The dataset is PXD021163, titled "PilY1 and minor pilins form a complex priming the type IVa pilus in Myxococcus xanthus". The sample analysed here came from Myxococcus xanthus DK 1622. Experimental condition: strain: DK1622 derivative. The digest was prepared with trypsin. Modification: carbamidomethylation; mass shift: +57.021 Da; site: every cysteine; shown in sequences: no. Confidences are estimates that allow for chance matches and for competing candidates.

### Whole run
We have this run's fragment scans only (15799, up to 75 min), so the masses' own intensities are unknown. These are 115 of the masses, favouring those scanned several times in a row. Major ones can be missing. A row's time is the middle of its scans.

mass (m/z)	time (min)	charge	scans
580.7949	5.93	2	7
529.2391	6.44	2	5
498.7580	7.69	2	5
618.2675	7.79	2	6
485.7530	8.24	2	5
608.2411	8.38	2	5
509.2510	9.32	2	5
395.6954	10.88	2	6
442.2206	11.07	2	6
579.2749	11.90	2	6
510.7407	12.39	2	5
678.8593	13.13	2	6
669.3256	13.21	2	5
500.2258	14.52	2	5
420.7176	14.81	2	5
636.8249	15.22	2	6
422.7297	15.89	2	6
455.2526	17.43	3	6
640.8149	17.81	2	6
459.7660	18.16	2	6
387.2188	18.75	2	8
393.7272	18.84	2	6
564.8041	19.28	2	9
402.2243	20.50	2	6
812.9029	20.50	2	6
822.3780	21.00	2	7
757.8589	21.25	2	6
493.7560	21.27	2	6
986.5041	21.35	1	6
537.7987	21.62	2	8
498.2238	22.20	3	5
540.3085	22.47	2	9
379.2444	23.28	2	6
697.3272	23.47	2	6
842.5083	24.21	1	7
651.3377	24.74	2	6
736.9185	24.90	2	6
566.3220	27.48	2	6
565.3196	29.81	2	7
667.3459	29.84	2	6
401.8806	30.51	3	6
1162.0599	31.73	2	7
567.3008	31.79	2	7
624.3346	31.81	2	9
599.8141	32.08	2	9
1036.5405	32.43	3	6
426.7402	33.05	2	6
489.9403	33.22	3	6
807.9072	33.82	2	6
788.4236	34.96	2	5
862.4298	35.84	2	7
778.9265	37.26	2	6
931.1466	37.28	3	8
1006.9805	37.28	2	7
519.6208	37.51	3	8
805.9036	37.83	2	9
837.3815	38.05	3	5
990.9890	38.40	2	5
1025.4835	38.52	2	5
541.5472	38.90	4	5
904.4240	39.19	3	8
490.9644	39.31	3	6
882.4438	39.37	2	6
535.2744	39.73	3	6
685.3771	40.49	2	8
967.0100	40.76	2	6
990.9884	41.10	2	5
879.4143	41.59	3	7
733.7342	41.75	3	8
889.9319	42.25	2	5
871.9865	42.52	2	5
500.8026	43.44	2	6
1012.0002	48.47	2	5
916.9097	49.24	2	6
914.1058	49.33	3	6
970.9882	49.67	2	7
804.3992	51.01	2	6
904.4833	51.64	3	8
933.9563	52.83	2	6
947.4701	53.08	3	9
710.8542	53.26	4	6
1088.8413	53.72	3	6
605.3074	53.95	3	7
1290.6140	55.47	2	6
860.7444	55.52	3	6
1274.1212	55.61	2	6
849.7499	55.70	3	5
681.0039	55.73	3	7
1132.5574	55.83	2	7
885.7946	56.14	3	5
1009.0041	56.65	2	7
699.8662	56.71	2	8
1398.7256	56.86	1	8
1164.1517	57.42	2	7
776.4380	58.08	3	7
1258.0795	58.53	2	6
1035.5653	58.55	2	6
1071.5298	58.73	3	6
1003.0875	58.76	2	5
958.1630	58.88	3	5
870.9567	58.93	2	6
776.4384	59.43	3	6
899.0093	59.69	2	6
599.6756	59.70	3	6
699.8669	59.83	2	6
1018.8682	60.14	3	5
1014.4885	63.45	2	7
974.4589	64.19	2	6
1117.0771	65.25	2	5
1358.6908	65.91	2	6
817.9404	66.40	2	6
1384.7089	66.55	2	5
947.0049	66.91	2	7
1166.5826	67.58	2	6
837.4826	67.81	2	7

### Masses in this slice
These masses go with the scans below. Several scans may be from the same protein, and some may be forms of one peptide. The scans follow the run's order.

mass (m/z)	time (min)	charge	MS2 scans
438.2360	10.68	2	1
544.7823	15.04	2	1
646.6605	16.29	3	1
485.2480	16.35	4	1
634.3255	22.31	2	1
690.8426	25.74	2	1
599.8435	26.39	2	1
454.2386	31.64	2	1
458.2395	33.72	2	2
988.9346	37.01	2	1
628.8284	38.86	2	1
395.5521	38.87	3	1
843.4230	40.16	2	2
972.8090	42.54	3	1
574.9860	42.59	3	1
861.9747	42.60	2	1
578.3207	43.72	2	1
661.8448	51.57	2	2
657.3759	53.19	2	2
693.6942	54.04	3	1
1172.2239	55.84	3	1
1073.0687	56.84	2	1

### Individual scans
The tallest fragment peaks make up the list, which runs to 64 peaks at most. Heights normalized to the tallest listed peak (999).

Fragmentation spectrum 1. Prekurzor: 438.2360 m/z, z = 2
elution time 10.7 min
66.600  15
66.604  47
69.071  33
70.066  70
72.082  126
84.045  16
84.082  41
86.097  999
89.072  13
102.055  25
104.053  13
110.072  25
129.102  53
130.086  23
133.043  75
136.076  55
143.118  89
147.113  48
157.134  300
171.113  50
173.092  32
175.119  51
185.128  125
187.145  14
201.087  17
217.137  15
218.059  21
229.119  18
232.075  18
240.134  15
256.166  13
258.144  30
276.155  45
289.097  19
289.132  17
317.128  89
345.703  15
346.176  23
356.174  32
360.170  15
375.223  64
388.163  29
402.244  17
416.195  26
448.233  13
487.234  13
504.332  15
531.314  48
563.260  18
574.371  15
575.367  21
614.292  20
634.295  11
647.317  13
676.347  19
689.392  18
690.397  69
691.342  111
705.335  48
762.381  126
Peak identities: 147.113 [y_1], 276.155 [y_2], 375.223 [y_3], 531.314 [y_5], 691.342 [y_6], 346.176 [y_6^2], 762.381 [y_7], 185.128 [b_2], 129.102 [y_1-H2O], 130.086 [y_1-NH3], 258.144 [y_2-H2O], 157.134 [a_2], 218.059 [internal-CG], 229.119 [internal-VE], 232.075 [internal-AC], 256.166 [internal-GVV], 289.097 [internal-ACG], 317.128 [internal-CGV], 388.163 [internal-ACGV], 416.195 [internal-CGVV], 72.082 [imm. V], 84.045 [imm. E-H2O], 84.082 [imm. K-NH3], 86.097 [imm. L/I], 102.055 [imm. E], 133.043 [imm. C(cam)]
Assignment: IACGVVEK
Certainty: 0.99
Other contenders: n/a
Source protein: Superoxide dismutase [Cu-Zn] (sodC, Q1D024)

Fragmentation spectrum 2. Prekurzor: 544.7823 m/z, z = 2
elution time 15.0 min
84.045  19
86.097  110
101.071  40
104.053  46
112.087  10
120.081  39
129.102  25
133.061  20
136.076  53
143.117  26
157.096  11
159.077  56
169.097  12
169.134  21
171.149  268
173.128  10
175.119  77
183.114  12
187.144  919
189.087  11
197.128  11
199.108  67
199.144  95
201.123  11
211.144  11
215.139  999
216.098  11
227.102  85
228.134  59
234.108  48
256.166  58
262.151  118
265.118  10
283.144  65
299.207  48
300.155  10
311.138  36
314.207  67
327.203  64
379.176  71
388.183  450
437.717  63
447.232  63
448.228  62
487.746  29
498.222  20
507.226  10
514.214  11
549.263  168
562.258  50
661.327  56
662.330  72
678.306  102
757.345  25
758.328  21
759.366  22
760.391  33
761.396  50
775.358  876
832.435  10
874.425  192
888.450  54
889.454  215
Peak identities: 175.119 [y_1], 262.151 [y_2], 549.263 [y_5], 678.306 [y_6], 775.358 [y_7], 388.183 [y_7^2], 874.425 [y_8], 437.717 [y_8^2], 215.139 [b_2], 314.207 [b_3], 757.345 [y_7-H2O], 758.328 [y_7-NH3], 379.176 [y_7-H2O^2], 197.128 [b_2-H2O], 187.144 [a_2], 159.077 [internal-TG], 199.108 [internal-PE-CO], 227.102 [internal-PE], 514.214 [internal-PETGE], 84.045 [imm. E-H2O], 86.097 [imm. L/I], 112.087 [imm. R-NH3]
Assignment: TIVPETGESR
Certainty: 0.99
Other contenders: n/a
Source protein: TolB protein protein (MXAN_2422, Q1D9N1)

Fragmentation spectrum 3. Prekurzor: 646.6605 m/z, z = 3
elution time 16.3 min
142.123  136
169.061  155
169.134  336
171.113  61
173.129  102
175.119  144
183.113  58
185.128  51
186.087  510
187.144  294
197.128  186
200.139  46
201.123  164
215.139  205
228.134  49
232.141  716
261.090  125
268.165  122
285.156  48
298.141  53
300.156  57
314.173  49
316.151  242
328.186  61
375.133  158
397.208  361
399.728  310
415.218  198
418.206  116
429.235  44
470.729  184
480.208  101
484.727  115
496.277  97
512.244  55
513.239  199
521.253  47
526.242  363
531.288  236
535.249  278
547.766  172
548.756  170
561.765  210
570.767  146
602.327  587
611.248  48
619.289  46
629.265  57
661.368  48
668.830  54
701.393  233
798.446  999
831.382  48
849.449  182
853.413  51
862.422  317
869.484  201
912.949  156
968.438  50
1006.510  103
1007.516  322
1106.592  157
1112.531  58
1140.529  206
Peak identities: 175.119 [y_1], 232.141 [y_2], 418.206 [y_4], 531.288 [y_5], 602.327 [y_6], 701.393 [y_7], 798.446 [y_8], 399.728 [y_8^2], 869.484 [y_9], 862.422 [y_16^2], 912.949 [y_17^2], 215.139 [b_2], 831.382 [b_7], 968.438 [b_8], 484.727 [b_8^2], 535.249 [b_9^2], 1140.529 [b_10], 570.767 [b_10^2], 619.289 [b_11^2], 668.830 [b_12^2], 853.413 [y_16-H2O^2], 197.128 [b_2-H2O], 526.242 [b_9-H2O^2], 561.765 [b_10-H2O^2], 187.144 [a_2], 1112.531 [a_10], 171.113 [internal-VA], 185.128 [internal-AL], 268.165 [internal-APV], 300.156 [internal-LAD]
Assignment: LTSEERDHTAPVALADGR
Certainty: 0.99
Other contenders: n/a
Source protein: TolB protein protein (MXAN_2422, Q1D9N1)

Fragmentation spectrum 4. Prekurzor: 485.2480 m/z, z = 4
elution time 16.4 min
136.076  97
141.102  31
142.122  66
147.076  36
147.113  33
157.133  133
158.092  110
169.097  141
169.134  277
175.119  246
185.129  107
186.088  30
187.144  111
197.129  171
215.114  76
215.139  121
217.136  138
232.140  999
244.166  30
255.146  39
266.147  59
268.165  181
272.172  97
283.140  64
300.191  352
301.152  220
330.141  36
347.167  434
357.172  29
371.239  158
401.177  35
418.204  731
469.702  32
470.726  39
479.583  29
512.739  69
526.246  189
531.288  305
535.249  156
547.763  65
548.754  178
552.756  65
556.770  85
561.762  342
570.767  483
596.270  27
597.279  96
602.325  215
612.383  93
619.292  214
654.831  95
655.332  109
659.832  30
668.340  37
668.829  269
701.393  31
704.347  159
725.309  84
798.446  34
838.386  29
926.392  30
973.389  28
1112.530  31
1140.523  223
Same neutral mass as scan 3, in a different charge state and at about the same time. Shared peaks include scan 3's b_12^2, y_1, y_2, y_4, y_5, y_6, y_7 and y_8.
Peak identities: 175.119 [y_1], 232.140 [y_2], 347.167 [y_3], 418.204 [y_4], 531.288 [y_5], 266.147 [y_5^2], 602.325 [y_6], 701.393 [y_7], 798.446 [y_8], 215.139 [b_2], 535.249 [b_9^2], 357.172 [b_9^3], 1140.523 [b_10], 570.767 [b_10^2], 619.292 [b_11^2], 668.829 [b_12^2], 704.347 [b_13^2], 158.092 [y_1-NH3], 215.114 [y_2-NH3], 330.141 [y_3-NH3], 401.177 [y_4-NH3], 197.129 [b_2-H2O], 526.246 [b_9-H2O^2], 561.762 [b_10-H2O^2], 187.144 [a_2], 1112.530 [a_10], 141.102 [internal-AP-CO], 157.133 [internal-AL-CO], 169.097 [internal-AP], 185.129 [internal-AL], 268.165 [internal-APV]
Assignment: LTSEERDHTAPVALADGR
Certainty: 0.99
Other contenders: n/a
Source protein: TolB protein protein (MXAN_2422, Q1D9N1)

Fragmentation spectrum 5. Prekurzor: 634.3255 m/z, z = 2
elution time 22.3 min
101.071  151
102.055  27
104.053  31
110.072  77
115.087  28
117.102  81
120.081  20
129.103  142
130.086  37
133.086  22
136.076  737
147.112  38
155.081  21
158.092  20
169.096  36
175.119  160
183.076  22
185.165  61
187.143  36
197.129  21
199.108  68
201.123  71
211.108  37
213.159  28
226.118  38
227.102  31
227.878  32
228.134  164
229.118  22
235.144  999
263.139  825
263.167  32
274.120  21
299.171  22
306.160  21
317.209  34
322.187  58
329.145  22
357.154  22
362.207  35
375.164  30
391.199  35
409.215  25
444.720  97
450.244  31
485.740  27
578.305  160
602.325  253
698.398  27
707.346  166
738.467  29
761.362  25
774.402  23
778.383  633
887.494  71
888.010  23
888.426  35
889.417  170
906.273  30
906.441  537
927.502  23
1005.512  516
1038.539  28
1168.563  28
Peak identities: 175.119 [y_1], 322.187 [y_2], 450.244 [y_3], 578.305 [y_4], 707.346 [y_5], 778.383 [y_6], 906.441 [y_7], 1005.512 [y_8], 1168.563 [y_9], 263.139 [b_2], 362.207 [b_3], 158.092 [y_1-NH3], 761.362 [y_6-NH3], 888.426 [y_7-H2O], 889.417 [y_7-NH3], 444.720 [y_7-H2O^2], 235.144 [a_2], 228.134 [internal-VQ], 299.171 [internal-VQA], 329.145 [internal-QAE], 391.199 [internal-YVQ], 101.071 [imm. Q], 102.055 [imm. E], 120.081 [imm. F], 136.076 [imm. Y]
Assignment: VYVQAEQQFR
Certainty: 0.99
Other contenders: n/a
Source protein: Efflux transporter, HAE1 family, inner membrane component (MXAN_5032, Q1D2D6)

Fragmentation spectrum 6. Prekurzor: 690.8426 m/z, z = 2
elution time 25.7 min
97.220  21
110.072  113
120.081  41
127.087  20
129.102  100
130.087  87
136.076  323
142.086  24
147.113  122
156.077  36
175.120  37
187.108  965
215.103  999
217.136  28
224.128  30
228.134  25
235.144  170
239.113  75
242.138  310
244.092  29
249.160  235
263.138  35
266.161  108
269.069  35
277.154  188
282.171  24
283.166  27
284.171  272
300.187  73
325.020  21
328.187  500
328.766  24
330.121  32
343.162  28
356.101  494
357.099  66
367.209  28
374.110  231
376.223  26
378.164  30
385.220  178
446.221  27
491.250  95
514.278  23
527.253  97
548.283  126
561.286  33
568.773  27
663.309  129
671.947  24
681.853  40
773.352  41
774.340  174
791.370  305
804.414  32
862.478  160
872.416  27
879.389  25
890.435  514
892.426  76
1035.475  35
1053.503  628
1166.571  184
Peak identities: 147.113 [y_1], 284.171 [y_2], 385.220 [y_3], 548.283 [y_4], 663.309 [y_5], 791.370 [y_6], 890.435 [y_7], 1053.503 [y_8], 527.253 [y_8^2], 215.103 [b_2], 328.187 [b_3], 491.250 [b_4], 129.102 [y_1-H2O], 130.087 [y_1-NH3], 266.161 [y_2-H2O], 367.209 [y_3-H2O], 773.352 [y_6-H2O], 774.340 [y_6-NH3], 187.108 [a_2], 228.134 [internal-VQ], 235.144 [internal-YV-CO], 239.113 [internal-TH], 244.092 [internal-QD], 249.160 [internal-IY-CO], 263.138 [internal-YV], 277.154 [internal-IY], 343.162 [internal-VQD], 376.223 [internal-VIY], 110.072 [imm. H], 136.076 [imm. Y]
Assignment: DVIYVQDYTHK
Certainty: 0.99
Other contenders: n/a
Source protein: TolB protein protein (MXAN_2422, Q1D9N1)

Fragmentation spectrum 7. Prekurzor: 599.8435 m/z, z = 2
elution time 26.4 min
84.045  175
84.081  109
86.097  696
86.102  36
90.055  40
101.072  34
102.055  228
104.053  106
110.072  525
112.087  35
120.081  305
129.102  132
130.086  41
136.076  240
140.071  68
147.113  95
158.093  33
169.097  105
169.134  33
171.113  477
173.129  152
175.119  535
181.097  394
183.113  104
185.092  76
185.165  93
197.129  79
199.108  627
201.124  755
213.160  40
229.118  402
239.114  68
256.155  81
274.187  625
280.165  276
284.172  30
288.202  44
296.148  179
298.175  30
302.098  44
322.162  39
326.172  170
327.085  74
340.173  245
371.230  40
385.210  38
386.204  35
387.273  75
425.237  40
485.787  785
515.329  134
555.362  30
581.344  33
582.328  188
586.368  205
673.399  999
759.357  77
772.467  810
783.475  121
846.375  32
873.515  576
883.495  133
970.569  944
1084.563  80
Peak identities: 175.119 [y_1], 288.202 [y_2], 387.273 [y_3], 515.329 [y_4], 586.368 [y_5], 673.399 [y_6], 772.467 [y_7], 873.515 [y_8], 970.569 [y_9], 485.787 [y_9^2], 229.118 [b_2], 326.172 [b_3], 158.093 [y_1-NH3], 201.124 [a_2], 298.175 [a_3], 171.113 [internal-PT-CO], 181.097 [internal-PT-H2O], 185.165 [internal-VI-CO], 199.108 [internal-PT], 213.160 [internal-VI], 385.210 [internal-PTVS], 386.204 [internal-VSAQ], 84.045 [imm. E-H2O], 86.097 [imm. L/I], 101.072 [imm. Q], 102.055 [imm. E], 112.087 [imm. R-NH3]
Assignment: VEPTVSAQVIR
Certainty: 0.99
Other contenders: n/a
Source protein: Efflux transporter, HAE1 family, inner membrane component (MXAN_5032, Q1D2D6)

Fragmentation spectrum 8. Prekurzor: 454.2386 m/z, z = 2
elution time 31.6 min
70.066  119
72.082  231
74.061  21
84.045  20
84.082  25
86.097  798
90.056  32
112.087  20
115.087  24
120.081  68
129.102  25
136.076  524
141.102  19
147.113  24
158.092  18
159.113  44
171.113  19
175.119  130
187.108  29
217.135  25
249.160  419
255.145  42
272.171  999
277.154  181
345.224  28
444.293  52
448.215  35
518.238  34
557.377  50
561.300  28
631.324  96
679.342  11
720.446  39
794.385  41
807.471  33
Peak identities: 175.119 [y_1], 272.171 [y_2], 518.238 [y_4], 631.324 [y_5], 794.385 [y_6], 277.154 [b_2], 158.092 [y_1-NH3], 255.145 [y_2-NH3], 249.160 [a_2], 70.066 [imm. P], 86.097 [imm. L/I], 112.087 [imm. R-NH3], 136.076 [imm. Y]
Assignment: LYIMDPR
Certainty: 0.99
Other contenders: n/a
Source protein: TolB protein protein (MXAN_2422, Q1D9N1)
Probable second peptide in the scan: VSYLVAVR [z=2] - 187.108 [b_2], 345.224 [y_3], 444.293 [y_4], 557.377 [y_5], 807.471 [y_7]

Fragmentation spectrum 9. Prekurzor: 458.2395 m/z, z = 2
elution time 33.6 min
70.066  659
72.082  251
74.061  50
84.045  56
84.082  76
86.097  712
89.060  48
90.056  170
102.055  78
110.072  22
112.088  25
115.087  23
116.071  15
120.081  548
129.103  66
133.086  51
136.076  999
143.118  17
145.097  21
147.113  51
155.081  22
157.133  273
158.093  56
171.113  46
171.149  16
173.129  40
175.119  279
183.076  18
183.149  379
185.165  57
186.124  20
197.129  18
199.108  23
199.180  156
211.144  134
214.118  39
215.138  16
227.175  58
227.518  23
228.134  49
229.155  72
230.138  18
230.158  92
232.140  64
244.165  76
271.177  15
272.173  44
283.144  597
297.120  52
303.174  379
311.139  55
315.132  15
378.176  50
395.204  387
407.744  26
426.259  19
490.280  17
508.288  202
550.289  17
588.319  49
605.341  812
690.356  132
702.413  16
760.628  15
Peak identities: 175.119 [y_1], 232.140 [y_2], 395.204 [y_3], 508.288 [y_4], 605.341 [y_5], 303.174 [y_5^2], 311.139 [b_2], 158.093 [y_1-NH3], 378.176 [y_3-NH3], 490.280 [y_4-H2O], 588.319 [y_5-NH3], 283.144 [a_2], 183.149 [internal-PI-CO], 211.144 [internal-PI], 70.066 [imm. P], 86.097 [imm. L/I], 112.088 [imm. R-NH3], 120.081 [imm. F], 136.076 [imm. Y]
Assignment: YFPIYGR
Certainty: 0.99
Other contenders: n/a
Source protein: TolB protein protein (MXAN_2422, Q1D9N1)

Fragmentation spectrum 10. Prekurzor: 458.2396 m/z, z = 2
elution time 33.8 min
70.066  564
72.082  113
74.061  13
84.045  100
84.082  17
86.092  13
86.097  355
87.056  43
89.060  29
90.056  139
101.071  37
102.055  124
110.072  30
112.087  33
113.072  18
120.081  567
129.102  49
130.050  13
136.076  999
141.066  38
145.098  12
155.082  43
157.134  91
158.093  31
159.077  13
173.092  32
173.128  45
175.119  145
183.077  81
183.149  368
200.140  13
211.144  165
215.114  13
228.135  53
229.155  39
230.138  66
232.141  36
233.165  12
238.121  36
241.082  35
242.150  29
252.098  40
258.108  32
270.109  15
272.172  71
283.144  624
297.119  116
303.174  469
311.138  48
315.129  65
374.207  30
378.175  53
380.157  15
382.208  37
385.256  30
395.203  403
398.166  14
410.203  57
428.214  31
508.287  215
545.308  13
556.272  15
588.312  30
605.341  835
Same precursor as scan 9 and at about the same time. The peaks in common include that scan's b_2, y_1, y_2, y_3, y_4, y_5 and y_5^2.
Peak identities: 175.119 [y_1], 232.141 [y_2], 395.203 [y_3], 508.287 [y_4], 605.341 [y_5], 303.174 [y_5^2], 311.138 [b_2], 158.093 [y_1-NH3], 215.114 [y_2-NH3], 378.175 [y_3-NH3], 588.312 [y_5-NH3], 283.144 [a_2], 183.149 [internal-PI-CO], 211.144 [internal-PI], 374.207 [internal-PIY], 70.066 [imm. P], 86.097 [imm. L/I], 112.087 [imm. R-NH3], 120.081 [imm. F], 136.076 [imm. Y]
Assignment: YFPIYGR
Certainty: 0.99
Other contenders: n/a
Source protein: TolB protein protein (MXAN_2422, Q1D9N1)

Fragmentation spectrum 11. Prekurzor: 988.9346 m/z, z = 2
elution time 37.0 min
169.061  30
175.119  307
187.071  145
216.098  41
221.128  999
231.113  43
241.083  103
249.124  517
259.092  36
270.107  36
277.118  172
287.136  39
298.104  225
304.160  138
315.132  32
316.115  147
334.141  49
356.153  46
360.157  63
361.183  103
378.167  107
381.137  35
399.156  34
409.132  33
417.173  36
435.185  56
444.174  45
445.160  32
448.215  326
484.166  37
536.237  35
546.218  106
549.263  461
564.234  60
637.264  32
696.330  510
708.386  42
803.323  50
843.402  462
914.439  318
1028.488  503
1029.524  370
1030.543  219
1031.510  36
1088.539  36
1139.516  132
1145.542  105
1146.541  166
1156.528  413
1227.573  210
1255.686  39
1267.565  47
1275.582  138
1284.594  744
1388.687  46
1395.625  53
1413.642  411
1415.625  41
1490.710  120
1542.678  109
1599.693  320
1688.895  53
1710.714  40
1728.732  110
Peak identities: 175.119 [y_1], 304.160 [y_2], 361.183 [y_3], 448.215 [y_4], 549.263 [y_5], 696.330 [y_6], 843.402 [y_7], 914.439 [y_8], 1028.488 [y_9], 1156.528 [y_10], 1227.573 [y_11], 1284.594 [y_12], 1413.642 [y_13], 1542.678 [y_14], 1599.693 [y_15], 1728.732 [y_16], 249.124 [b_2], 378.167 [b_3], 435.185 [b_4], 564.234 [b_5], 287.136 [y_2-NH3], 1139.516 [y_10-NH3], 1267.565 [y_12-NH3], 1395.625 [y_13-H2O], 1710.714 [y_16-H2O], 231.113 [b_2-H2O], 360.157 [b_3-H2O], 417.173 [b_4-H2O], 546.218 [b_5-H2O], 803.323 [b_8-H2O], 221.128 [a_2], 536.237 [a_5], 169.061 [internal-EG-H2O], 187.071 [internal-EG], 241.083 [internal-EE-H2O], 259.092 [internal-EE], 277.118 [internal-FE], 298.104 [internal-EGE-H2O], 316.115 [internal-EGE], 334.141 [internal-FEG]
Assignment: TFEGEEGAQNAFFTSGER
Certainty: 0.99
Other contenders: n/a
Source protein: TolB protein protein (MXAN_2422, Q1D9N1)

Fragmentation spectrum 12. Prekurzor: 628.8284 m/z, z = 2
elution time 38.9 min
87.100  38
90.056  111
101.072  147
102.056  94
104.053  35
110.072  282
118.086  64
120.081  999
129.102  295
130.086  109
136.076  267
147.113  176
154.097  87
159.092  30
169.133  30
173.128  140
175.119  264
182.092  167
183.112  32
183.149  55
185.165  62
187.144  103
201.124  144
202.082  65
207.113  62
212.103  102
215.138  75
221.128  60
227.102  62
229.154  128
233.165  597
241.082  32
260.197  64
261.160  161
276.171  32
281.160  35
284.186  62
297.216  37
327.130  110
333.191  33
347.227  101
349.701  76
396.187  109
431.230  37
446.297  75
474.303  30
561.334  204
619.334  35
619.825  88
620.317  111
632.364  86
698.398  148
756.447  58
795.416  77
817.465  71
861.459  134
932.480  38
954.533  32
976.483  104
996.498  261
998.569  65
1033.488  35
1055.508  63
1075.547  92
Peak identities: 147.113 [y_1], 260.197 [y_2], 347.227 [y_3], 446.297 [y_4], 632.364 [y_6], 795.416 [y_7], 996.498 [y_9], 261.160 [b_2], 129.102 [y_1-H2O], 130.086 [y_1-NH3], 233.165 [a_2], 619.825 [precursor-H2O^2], 620.317 [precursor-NH3^2], 173.128 [internal-LS-CO], 183.112 [internal-LS-H2O], 201.124 [internal-LS], 202.082 [internal-SN], 120.081 [imm. F], 136.076 [imm. Y]
Assignment: FLSNYADVSLK
Certainty: 0.99
Other contenders: n/a
Source protein: Efflux transporter, HAE1 family, inner membrane component (MXAN_5032, Q1D2D6)

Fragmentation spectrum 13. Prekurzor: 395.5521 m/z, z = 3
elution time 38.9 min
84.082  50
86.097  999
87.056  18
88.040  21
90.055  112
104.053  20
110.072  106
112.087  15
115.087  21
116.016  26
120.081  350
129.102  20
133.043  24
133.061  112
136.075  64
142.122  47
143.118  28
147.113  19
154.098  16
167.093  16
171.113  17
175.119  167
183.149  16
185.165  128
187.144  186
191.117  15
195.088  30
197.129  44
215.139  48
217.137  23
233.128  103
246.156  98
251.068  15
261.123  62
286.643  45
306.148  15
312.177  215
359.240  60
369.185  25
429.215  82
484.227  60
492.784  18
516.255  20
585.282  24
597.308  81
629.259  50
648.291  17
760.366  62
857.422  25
Peak identities: 175.119 [y_1], 312.177 [y_2], 484.227 [y_4], 597.308 [y_5], 760.366 [y_6], 857.422 [y_7], 429.215 [y_7^2], 215.139 [b_2], 197.129 [b_2-H2O], 187.144 [a_2], 143.118 [internal-LG-CO], 171.113 [internal-LG], 233.128 [internal-PY-CO], 261.123 [internal-PY], 86.097 [imm. L/I], 88.040 [imm. D], 110.072 [imm. H], 112.087 [imm. R-NH3], 136.075 [imm. Y]
Assignment: LTLPYLGDHR
Certainty: 0.99
Other contenders: n/a
Source protein: TolB protein protein (MXAN_2422, Q1D9N1)

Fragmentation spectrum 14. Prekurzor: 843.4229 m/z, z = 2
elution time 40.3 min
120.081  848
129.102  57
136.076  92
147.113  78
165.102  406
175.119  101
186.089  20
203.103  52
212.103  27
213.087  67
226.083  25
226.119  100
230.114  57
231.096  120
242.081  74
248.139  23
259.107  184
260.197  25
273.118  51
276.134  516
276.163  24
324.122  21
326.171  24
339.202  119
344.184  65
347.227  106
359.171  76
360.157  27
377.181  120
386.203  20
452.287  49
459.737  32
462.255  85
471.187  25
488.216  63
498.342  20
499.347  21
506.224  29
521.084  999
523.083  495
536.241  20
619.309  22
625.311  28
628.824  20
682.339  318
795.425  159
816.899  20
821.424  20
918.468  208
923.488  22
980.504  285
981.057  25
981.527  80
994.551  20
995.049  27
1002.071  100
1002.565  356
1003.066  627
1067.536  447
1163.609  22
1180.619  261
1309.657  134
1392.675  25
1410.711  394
Peak identities: 147.113 [y_1], 260.197 [y_2], 347.227 [y_3], 462.255 [y_4], 682.339 [y_6], 795.425 [y_7], 923.488 [y_8], 980.504 [y_9], 1067.536 [y_10], 1180.619 [y_11], 1309.657 [y_12], 1410.711 [y_13], 276.134 [b_2], 377.181 [b_3], 506.224 [b_4], 619.309 [b_5], 129.102 [y_1-H2O], 259.107 [b_2-NH3], 359.171 [b_3-H2O], 360.157 [b_3-NH3], 488.216 [b_4-H2O], 248.139 [a_2], 203.103 [internal-TE-CO], 212.103 [internal-QT-H2O], 213.087 [internal-TE-H2O], 230.114 [internal-QT], 231.096 [internal-TE], 273.118 [internal-SGQ], 326.171 [internal-TEL-H2O], 344.184 [internal-TEL], 386.203 [internal-LSGQ], 120.081 [imm. F], 136.076 [imm. Y]
Assignment: FQTELSGQIGYDSLK
Certainty: 0.99
Other contenders: n/a
Source protein: TolB protein protein (MXAN_2422, Q1D9N1)

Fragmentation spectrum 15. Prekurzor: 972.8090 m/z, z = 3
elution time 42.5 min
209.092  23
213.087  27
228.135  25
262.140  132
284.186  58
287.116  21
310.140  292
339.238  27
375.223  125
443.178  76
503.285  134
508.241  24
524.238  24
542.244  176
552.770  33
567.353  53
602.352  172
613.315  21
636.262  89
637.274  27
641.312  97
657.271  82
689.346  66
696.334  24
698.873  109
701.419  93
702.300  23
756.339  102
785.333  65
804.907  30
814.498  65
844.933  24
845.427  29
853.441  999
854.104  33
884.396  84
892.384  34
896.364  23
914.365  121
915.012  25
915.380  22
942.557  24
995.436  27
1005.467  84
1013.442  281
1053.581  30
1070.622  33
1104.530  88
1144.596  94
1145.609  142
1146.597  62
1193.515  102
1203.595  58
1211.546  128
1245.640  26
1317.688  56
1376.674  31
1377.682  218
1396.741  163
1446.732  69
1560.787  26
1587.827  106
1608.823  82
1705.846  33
Peak identities: 262.140 [y_2], 375.223 [y_3], 503.285 [y_4], 602.352 [y_5], 701.419 [y_6], 814.498 [y_7], 942.557 [y_8], 1070.622 [y_9], 1396.741 [y_12], 698.873 [y_12^2], 1608.823 [y_14], 804.907 [y_14^2], 853.441 [y_15^2], 542.244 [b_5], 641.312 [b_6], 756.339 [b_7], 884.396 [b_8], 1013.442 [b_9], 1211.546 [b_11], 1053.581 [y_9-NH3], 844.933 [y_15-NH3^2], 524.238 [b_5-H2O], 995.436 [b_9-H2O], 1193.515 [b_11-H2O], 613.315 [a_6], 213.087 [internal-PD], 228.135 [internal-VQ], 310.140 [internal-PPD], 443.178 [internal-PDTE], 508.241 [internal-PTPPD], 636.262 [internal-PPDPND], 657.271 [internal-PDTEVD], 696.334 [internal-PNDQQL], 845.427 [y_15-NH3^2+i]
Assignment: VPDTEVDQEPTPPDPNDQQLVVQLDK
Certainty: 0.99
Other contenders: n/a
Source protein: Biopolymer transport protein, ExbD/TolR family (MXAN_1446, Q1DCC0)

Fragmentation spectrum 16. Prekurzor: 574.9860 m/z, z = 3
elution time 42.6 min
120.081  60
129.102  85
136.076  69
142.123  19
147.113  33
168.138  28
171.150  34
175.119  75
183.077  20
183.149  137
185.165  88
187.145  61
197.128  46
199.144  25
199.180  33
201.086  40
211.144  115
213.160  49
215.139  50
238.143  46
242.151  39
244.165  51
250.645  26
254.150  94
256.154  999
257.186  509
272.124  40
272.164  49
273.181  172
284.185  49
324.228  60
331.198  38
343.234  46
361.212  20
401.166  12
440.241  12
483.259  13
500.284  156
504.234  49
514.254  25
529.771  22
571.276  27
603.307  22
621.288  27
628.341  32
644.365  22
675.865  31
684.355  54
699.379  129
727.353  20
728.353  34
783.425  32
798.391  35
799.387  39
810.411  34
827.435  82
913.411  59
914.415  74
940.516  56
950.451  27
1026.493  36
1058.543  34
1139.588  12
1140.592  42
Peak identities: 175.119 [y_1], 500.284 [y_4], 250.645 [y_4^2], 628.341 [y_5], 699.379 [y_6], 827.435 [y_7], 940.516 [y_8], 213.160 [b_2], 684.355 [b_7], 783.425 [b_8], 483.259 [y_4-NH3], 810.411 [y_7-NH3], 185.165 [a_2]
Assignment: VLAEAEAVLQAQPEVR
Certainty: 0.99
Other contenders: n/a
Source protein: Efflux transporter, HAE1 family, inner membrane component (MXAN_5032, Q1D2D6)

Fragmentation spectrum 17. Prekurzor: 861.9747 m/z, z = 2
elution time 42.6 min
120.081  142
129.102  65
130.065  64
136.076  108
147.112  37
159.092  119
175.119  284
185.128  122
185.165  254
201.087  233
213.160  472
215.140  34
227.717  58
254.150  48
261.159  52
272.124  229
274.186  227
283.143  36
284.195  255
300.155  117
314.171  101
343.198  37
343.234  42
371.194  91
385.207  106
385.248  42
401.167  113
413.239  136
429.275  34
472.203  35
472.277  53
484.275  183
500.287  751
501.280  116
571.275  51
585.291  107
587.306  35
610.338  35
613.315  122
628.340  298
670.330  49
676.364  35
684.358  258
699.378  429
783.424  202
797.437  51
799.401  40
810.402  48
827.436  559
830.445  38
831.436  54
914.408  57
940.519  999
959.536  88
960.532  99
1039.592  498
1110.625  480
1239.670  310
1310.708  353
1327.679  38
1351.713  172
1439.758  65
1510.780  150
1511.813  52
The same neutral mass as scan 16, in a different charge state and at about the same time. The peaks in common include scan 16's b_7, b_8, y_1, y_4, y_5, y_6, y_7 and y_8.
Peak identities: 175.119 [y_1], 274.186 [y_2], 500.287 [y_4], 628.340 [y_5], 699.378 [y_6], 827.436 [y_7], 940.519 [y_8], 1039.592 [y_9], 1110.625 [y_10], 1239.670 [y_11], 1310.708 [y_12], 1439.758 [y_13], 1510.780 [y_14], 213.160 [b_2], 284.195 [b_3], 413.239 [b_4], 484.275 [b_5], 613.315 [b_6], 684.358 [b_7], 783.424 [b_8], 610.338 [y_5-H2O], 810.402 [y_7-NH3], 185.165 [a_2], 185.128 [internal-LA], 201.087 [internal-AE], 272.124 [internal-AEA], 300.155 [internal-EAV], 314.171 [internal-LAE], 371.194 [internal-AEAV], 385.207 [internal-LAEA], 401.167 [internal-AEAE]
Assignment: VLAEAEAVLQAQPEVR
Certainty: 0.99
Other contenders: n/a
Source protein: Efflux transporter, HAE1 family, inner membrane component (MXAN_5032, Q1D2D6)

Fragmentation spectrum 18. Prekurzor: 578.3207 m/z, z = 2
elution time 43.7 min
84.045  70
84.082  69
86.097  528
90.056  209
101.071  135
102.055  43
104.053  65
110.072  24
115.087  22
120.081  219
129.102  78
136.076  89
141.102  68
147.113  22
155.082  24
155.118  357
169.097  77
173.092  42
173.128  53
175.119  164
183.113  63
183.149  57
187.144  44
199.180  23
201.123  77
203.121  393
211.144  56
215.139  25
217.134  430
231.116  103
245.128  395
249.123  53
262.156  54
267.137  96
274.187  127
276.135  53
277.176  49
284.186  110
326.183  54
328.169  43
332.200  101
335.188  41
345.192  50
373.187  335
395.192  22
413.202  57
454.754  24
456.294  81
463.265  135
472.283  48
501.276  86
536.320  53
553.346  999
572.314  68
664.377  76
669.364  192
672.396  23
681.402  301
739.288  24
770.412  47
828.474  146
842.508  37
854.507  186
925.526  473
Peak identities: 175.119 [y_1], 456.294 [y_4], 553.346 [y_5], 277.176 [y_5^2], 681.402 [y_6], 828.474 [y_7], 925.526 [y_8], 463.265 [y_8^2], 231.116 [b_2], 328.169 [b_3], 536.320 [y_5-NH3], 664.377 [y_6-NH3], 454.754 [y_8-NH3^2], 203.121 [a_2], 141.102 [internal-PA-CO], 169.097 [internal-PA], 217.134 [internal-PF-CO], 245.128 [internal-PF], 276.135 [internal-FQ], 373.187 [internal-PFQ], 84.045 [imm. Q-NH3], 86.097 [imm. L/I], 101.071 [imm. Q], 104.053 [imm. M], 120.081 [imm. F]
Assignment: VMPFQPPAIR
Certainty: 0.99
Other contenders: n/a
Source protein: Efflux transporter, HAE1 family, inner membrane component (MXAN_5032, Q1D2D6)

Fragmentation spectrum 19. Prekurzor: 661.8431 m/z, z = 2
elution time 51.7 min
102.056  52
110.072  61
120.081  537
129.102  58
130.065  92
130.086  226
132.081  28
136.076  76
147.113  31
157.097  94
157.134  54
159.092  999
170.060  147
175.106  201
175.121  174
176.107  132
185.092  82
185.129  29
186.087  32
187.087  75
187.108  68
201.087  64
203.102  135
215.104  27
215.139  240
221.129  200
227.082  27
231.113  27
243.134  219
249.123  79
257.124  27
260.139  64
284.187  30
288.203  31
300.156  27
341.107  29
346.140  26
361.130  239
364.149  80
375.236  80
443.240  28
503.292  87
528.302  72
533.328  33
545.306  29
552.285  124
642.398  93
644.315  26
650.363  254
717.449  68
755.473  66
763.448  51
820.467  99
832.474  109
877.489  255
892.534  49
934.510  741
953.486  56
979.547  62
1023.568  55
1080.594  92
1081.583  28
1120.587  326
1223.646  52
Peak identities: 175.121 [y_1], 288.203 [y_2], 375.236 [y_3], 503.292 [y_4], 650.363 [y_5], 763.448 [y_6], 820.467 [y_7], 877.489 [y_8], 934.510 [y_9], 1120.587 [y_10], 203.102 [b_2], 552.285 [y_10-NH3^2], 185.092 [b_2-H2O], 175.106 [a_2], 120.081 [imm. F], 159.092 [imm. W]
Assignment: TTWGGGIFQSLR
Certainty: 0.99
Other contenders: n/a
Source protein: TolB protein protein (MXAN_2422, Q1D9N1)

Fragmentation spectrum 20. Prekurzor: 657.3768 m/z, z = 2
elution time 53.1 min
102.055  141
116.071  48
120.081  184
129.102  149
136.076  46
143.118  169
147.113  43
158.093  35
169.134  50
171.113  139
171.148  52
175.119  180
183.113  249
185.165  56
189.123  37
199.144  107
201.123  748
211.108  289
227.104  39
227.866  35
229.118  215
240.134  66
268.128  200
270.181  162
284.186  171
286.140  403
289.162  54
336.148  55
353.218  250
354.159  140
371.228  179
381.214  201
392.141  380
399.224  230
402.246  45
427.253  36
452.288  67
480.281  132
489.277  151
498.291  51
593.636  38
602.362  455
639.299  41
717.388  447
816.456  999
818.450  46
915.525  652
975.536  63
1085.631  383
Peak identities: 175.119 [y_1], 289.162 [y_3], 402.246 [y_4], 489.277 [y_5], 602.362 [y_6], 717.388 [y_7], 816.456 [y_8], 915.525 [y_9], 1085.631 [y_11], 229.118 [b_2], 286.140 [b_3], 399.224 [b_4], 498.291 [b_5], 158.093 [y_1-NH3], 211.108 [b_2-H2O], 268.128 [b_3-H2O], 381.214 [b_4-H2O], 480.281 [b_5-H2O], 102.055 [a_1], 201.123 [a_2], 371.228 [a_4], 143.118 [internal-GL-CO], 171.113 [internal-GL], 171.148 [internal-VV-CO], 199.144 [internal-VV], 270.181 [internal-VGL], 427.253 [internal-LVVD]
Assignment: EVGLVVDLSLGGR
Certainty: 0.99
Other contenders: n/a
Source protein: TolB protein protein (MXAN_2422, Q1D9N1)

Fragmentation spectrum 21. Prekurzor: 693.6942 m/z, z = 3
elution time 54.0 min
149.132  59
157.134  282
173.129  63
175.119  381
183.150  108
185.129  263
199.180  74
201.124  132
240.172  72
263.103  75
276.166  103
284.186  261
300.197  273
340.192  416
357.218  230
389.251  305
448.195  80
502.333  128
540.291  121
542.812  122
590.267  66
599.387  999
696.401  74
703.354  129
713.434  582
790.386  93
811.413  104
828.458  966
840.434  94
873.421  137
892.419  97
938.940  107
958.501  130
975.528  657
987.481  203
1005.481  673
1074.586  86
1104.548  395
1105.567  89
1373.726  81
Peak identities: 175.119 [y_1], 276.166 [y_2], 389.251 [y_3], 502.333 [y_4], 599.387 [y_5], 300.197 [y_5^2], 713.434 [y_6], 357.218 [y_6^2], 828.458 [y_7], 975.528 [y_8], 1074.586 [y_9], 185.129 [b_2], 540.291 [b_5], 703.354 [b_6], 790.386 [b_7], 1005.481 [b_9], 1104.548 [b_10], 696.401 [y_6-NH3], 958.501 [y_8-NH3], 873.421 [b_8-H2O], 157.134 [a_2], 263.103 [internal-FD], 448.195 [internal-FHY]
Assignment: IAAFHYSTNVFDNPLLTR
Certainty: 0.99
Other contenders: n/a
Source protein: DUF4440 domain-containing protein (MXAN_3853, Q1D5N8)

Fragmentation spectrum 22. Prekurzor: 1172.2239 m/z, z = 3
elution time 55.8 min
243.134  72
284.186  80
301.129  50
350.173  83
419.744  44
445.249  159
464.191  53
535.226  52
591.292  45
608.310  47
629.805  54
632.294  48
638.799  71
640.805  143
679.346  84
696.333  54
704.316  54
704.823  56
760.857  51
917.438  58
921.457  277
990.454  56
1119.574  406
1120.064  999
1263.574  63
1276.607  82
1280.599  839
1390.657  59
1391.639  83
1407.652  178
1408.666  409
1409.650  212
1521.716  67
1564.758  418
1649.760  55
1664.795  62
Peak identities: 445.249 [y_4], 608.310 [y_5], 679.346 [y_6], 921.457 [y_8], 1280.599 [y_11], 640.805 [y_11^2], 1408.666 [y_12], 704.823 [y_12^2], 1564.758 [y_14], 1120.064 [y_20^2], 301.129 [b_2], 464.191 [b_3], 535.226 [b_4], 990.454 [b_9], 1276.607 [b_13], 638.799 [b_13^2], 1407.652 [b_14], 704.316 [b_14^2], 760.857 [b_15^2], 1649.760 [b_16], 591.292 [y_5-NH3], 1263.574 [y_11-NH3], 632.294 [y_11-NH3^2], 1390.657 [y_12-H2O], 1391.639 [y_12-NH3], 696.333 [y_12-NH3^2], 629.805 [b_13-H2O^2], 917.438 [b_18-H2O^2], 1409.650 [b_27-H2O^2], 243.134 [internal-LE]
Assignment: YHYATGPLSGSAAMLETTVGVQPFDNQAYGNVR
Certainty: 0.90
Other contenders: n/a
Source protein: TolB protein protein (MXAN_2422, Q1D9N1)

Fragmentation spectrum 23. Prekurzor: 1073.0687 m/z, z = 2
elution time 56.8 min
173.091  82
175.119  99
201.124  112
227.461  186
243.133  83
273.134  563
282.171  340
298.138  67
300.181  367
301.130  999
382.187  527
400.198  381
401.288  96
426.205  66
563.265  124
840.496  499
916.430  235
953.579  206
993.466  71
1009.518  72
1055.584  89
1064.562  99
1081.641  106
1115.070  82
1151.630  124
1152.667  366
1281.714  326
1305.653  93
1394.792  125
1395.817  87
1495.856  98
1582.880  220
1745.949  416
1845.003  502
Peak identities: 175.119 [y_1], 401.288 [y_3], 840.496 [y_7], 953.579 [y_8], 1081.641 [y_9], 1152.667 [y_10], 1281.714 [y_11], 1394.792 [y_12], 1495.856 [y_13], 1582.880 [y_14], 1745.949 [y_15], 1845.003 [y_16], 301.130 [b_2], 400.198 [b_3], 563.265 [b_4], 993.466 [b_8], 1305.653 [b_11], 382.187 [b_3-H2O], 273.134 [a_2], 1064.562 [precursor-NH3^2], 243.133 [internal-LE], 426.205 [internal-YVY]
Assignment: HYVYSTLEAQLPLNDIIR
Certainty: 0.99
Other contenders: n/a
Source protein: TolB protein protein (MXAN_2422, Q1D9N1)

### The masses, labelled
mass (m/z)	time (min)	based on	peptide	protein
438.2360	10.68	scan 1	IACGVVEK	sodC
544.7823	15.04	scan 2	TIVPETGESR	TolB protein protein (Q1D9N1)
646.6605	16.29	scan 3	LTSEERDHTAPVALADGR	TolB protein protein (Q1D9N1)
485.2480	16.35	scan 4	LTSEERDHTAPVALADGR	TolB protein protein (Q1D9N1)
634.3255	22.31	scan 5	VYVQAEQQFR	Efflux transporter, HAE1 family, inner membrane component (Q1D2D6)
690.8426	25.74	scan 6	DVIYVQDYTHK	TolB protein protein (Q1D9N1)
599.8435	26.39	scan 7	VEPTVSAQVIR	Efflux transporter, HAE1 family, inner membrane component (Q1D2D6)
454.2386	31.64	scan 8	LYIMDPR	TolB protein protein (Q1D9N1)
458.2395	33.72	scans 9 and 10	YFPIYGR	TolB protein protein (Q1D9N1)
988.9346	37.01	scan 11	TFEGEEGAQNAFFTSGER	TolB protein protein (Q1D9N1)
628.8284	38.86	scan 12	FLSNYADVSLK	Efflux transporter, HAE1 family, inner membrane component (Q1D2D6)
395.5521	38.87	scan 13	LTLPYLGDHR	TolB protein protein (Q1D9N1)
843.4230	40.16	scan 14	FQTELSGQIGYDSLK	TolB protein protein (Q1D9N1)
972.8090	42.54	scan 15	VPDTEVDQEPTPPDPNDQQLVVQLDK	Biopolymer transport protein, ExbD/TolR family (Q1DCC0)
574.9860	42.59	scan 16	VLAEAEAVLQAQPEVR	Efflux transporter, HAE1 family, inner membrane component (Q1D2D6)
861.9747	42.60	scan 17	VLAEAEAVLQAQPEVR	Efflux transporter, HAE1 family, inner membrane component (Q1D2D6)
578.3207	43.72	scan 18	VMPFQPPAIR	Efflux transporter, HAE1 family, inner membrane component (Q1D2D6)
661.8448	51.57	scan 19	TTWGGGIFQSLR	TolB protein protein (Q1D9N1)
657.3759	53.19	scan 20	EVGLVVDLSLGGR	TolB protein protein (Q1D9N1)
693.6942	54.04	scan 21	IAAFHYSTNVFDNPLLTR	DUF4440 domain-containing protein (Q1D5N8)
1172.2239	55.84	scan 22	YHYATGPLSGSAAMLETTVGVQPFDNQAYGNVR	TolB protein protein (Q1D9N1)
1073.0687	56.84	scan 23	HYVYSTLEAQLPLNDIIR	TolB protein protein (Q1D9N1)

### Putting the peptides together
- Scans 2, 3, 4, 6, 8, 9, 10, 11, 13, 14, 19, 20, 22 and 23: 12 peptides of TolB protein protein (MXAN_2422, Q1D9N1). These scans cover residues 306-315, 514-530, 574-584, 606-618, 717-734, 892-903, 909-926, 990-1037, 1043-1049 and 1093-1110 of its 1225 residues.
- Scans 5, 7, 12, 16, 17 and 18: 5 peptides of Efflux transporter, HAE1 family, inner membrane component (MXAN_5032, Q1D2D6). These scans cover residues 154-164, 587-602, 658-667, 766-775 and 802-812 of its 1048 residues.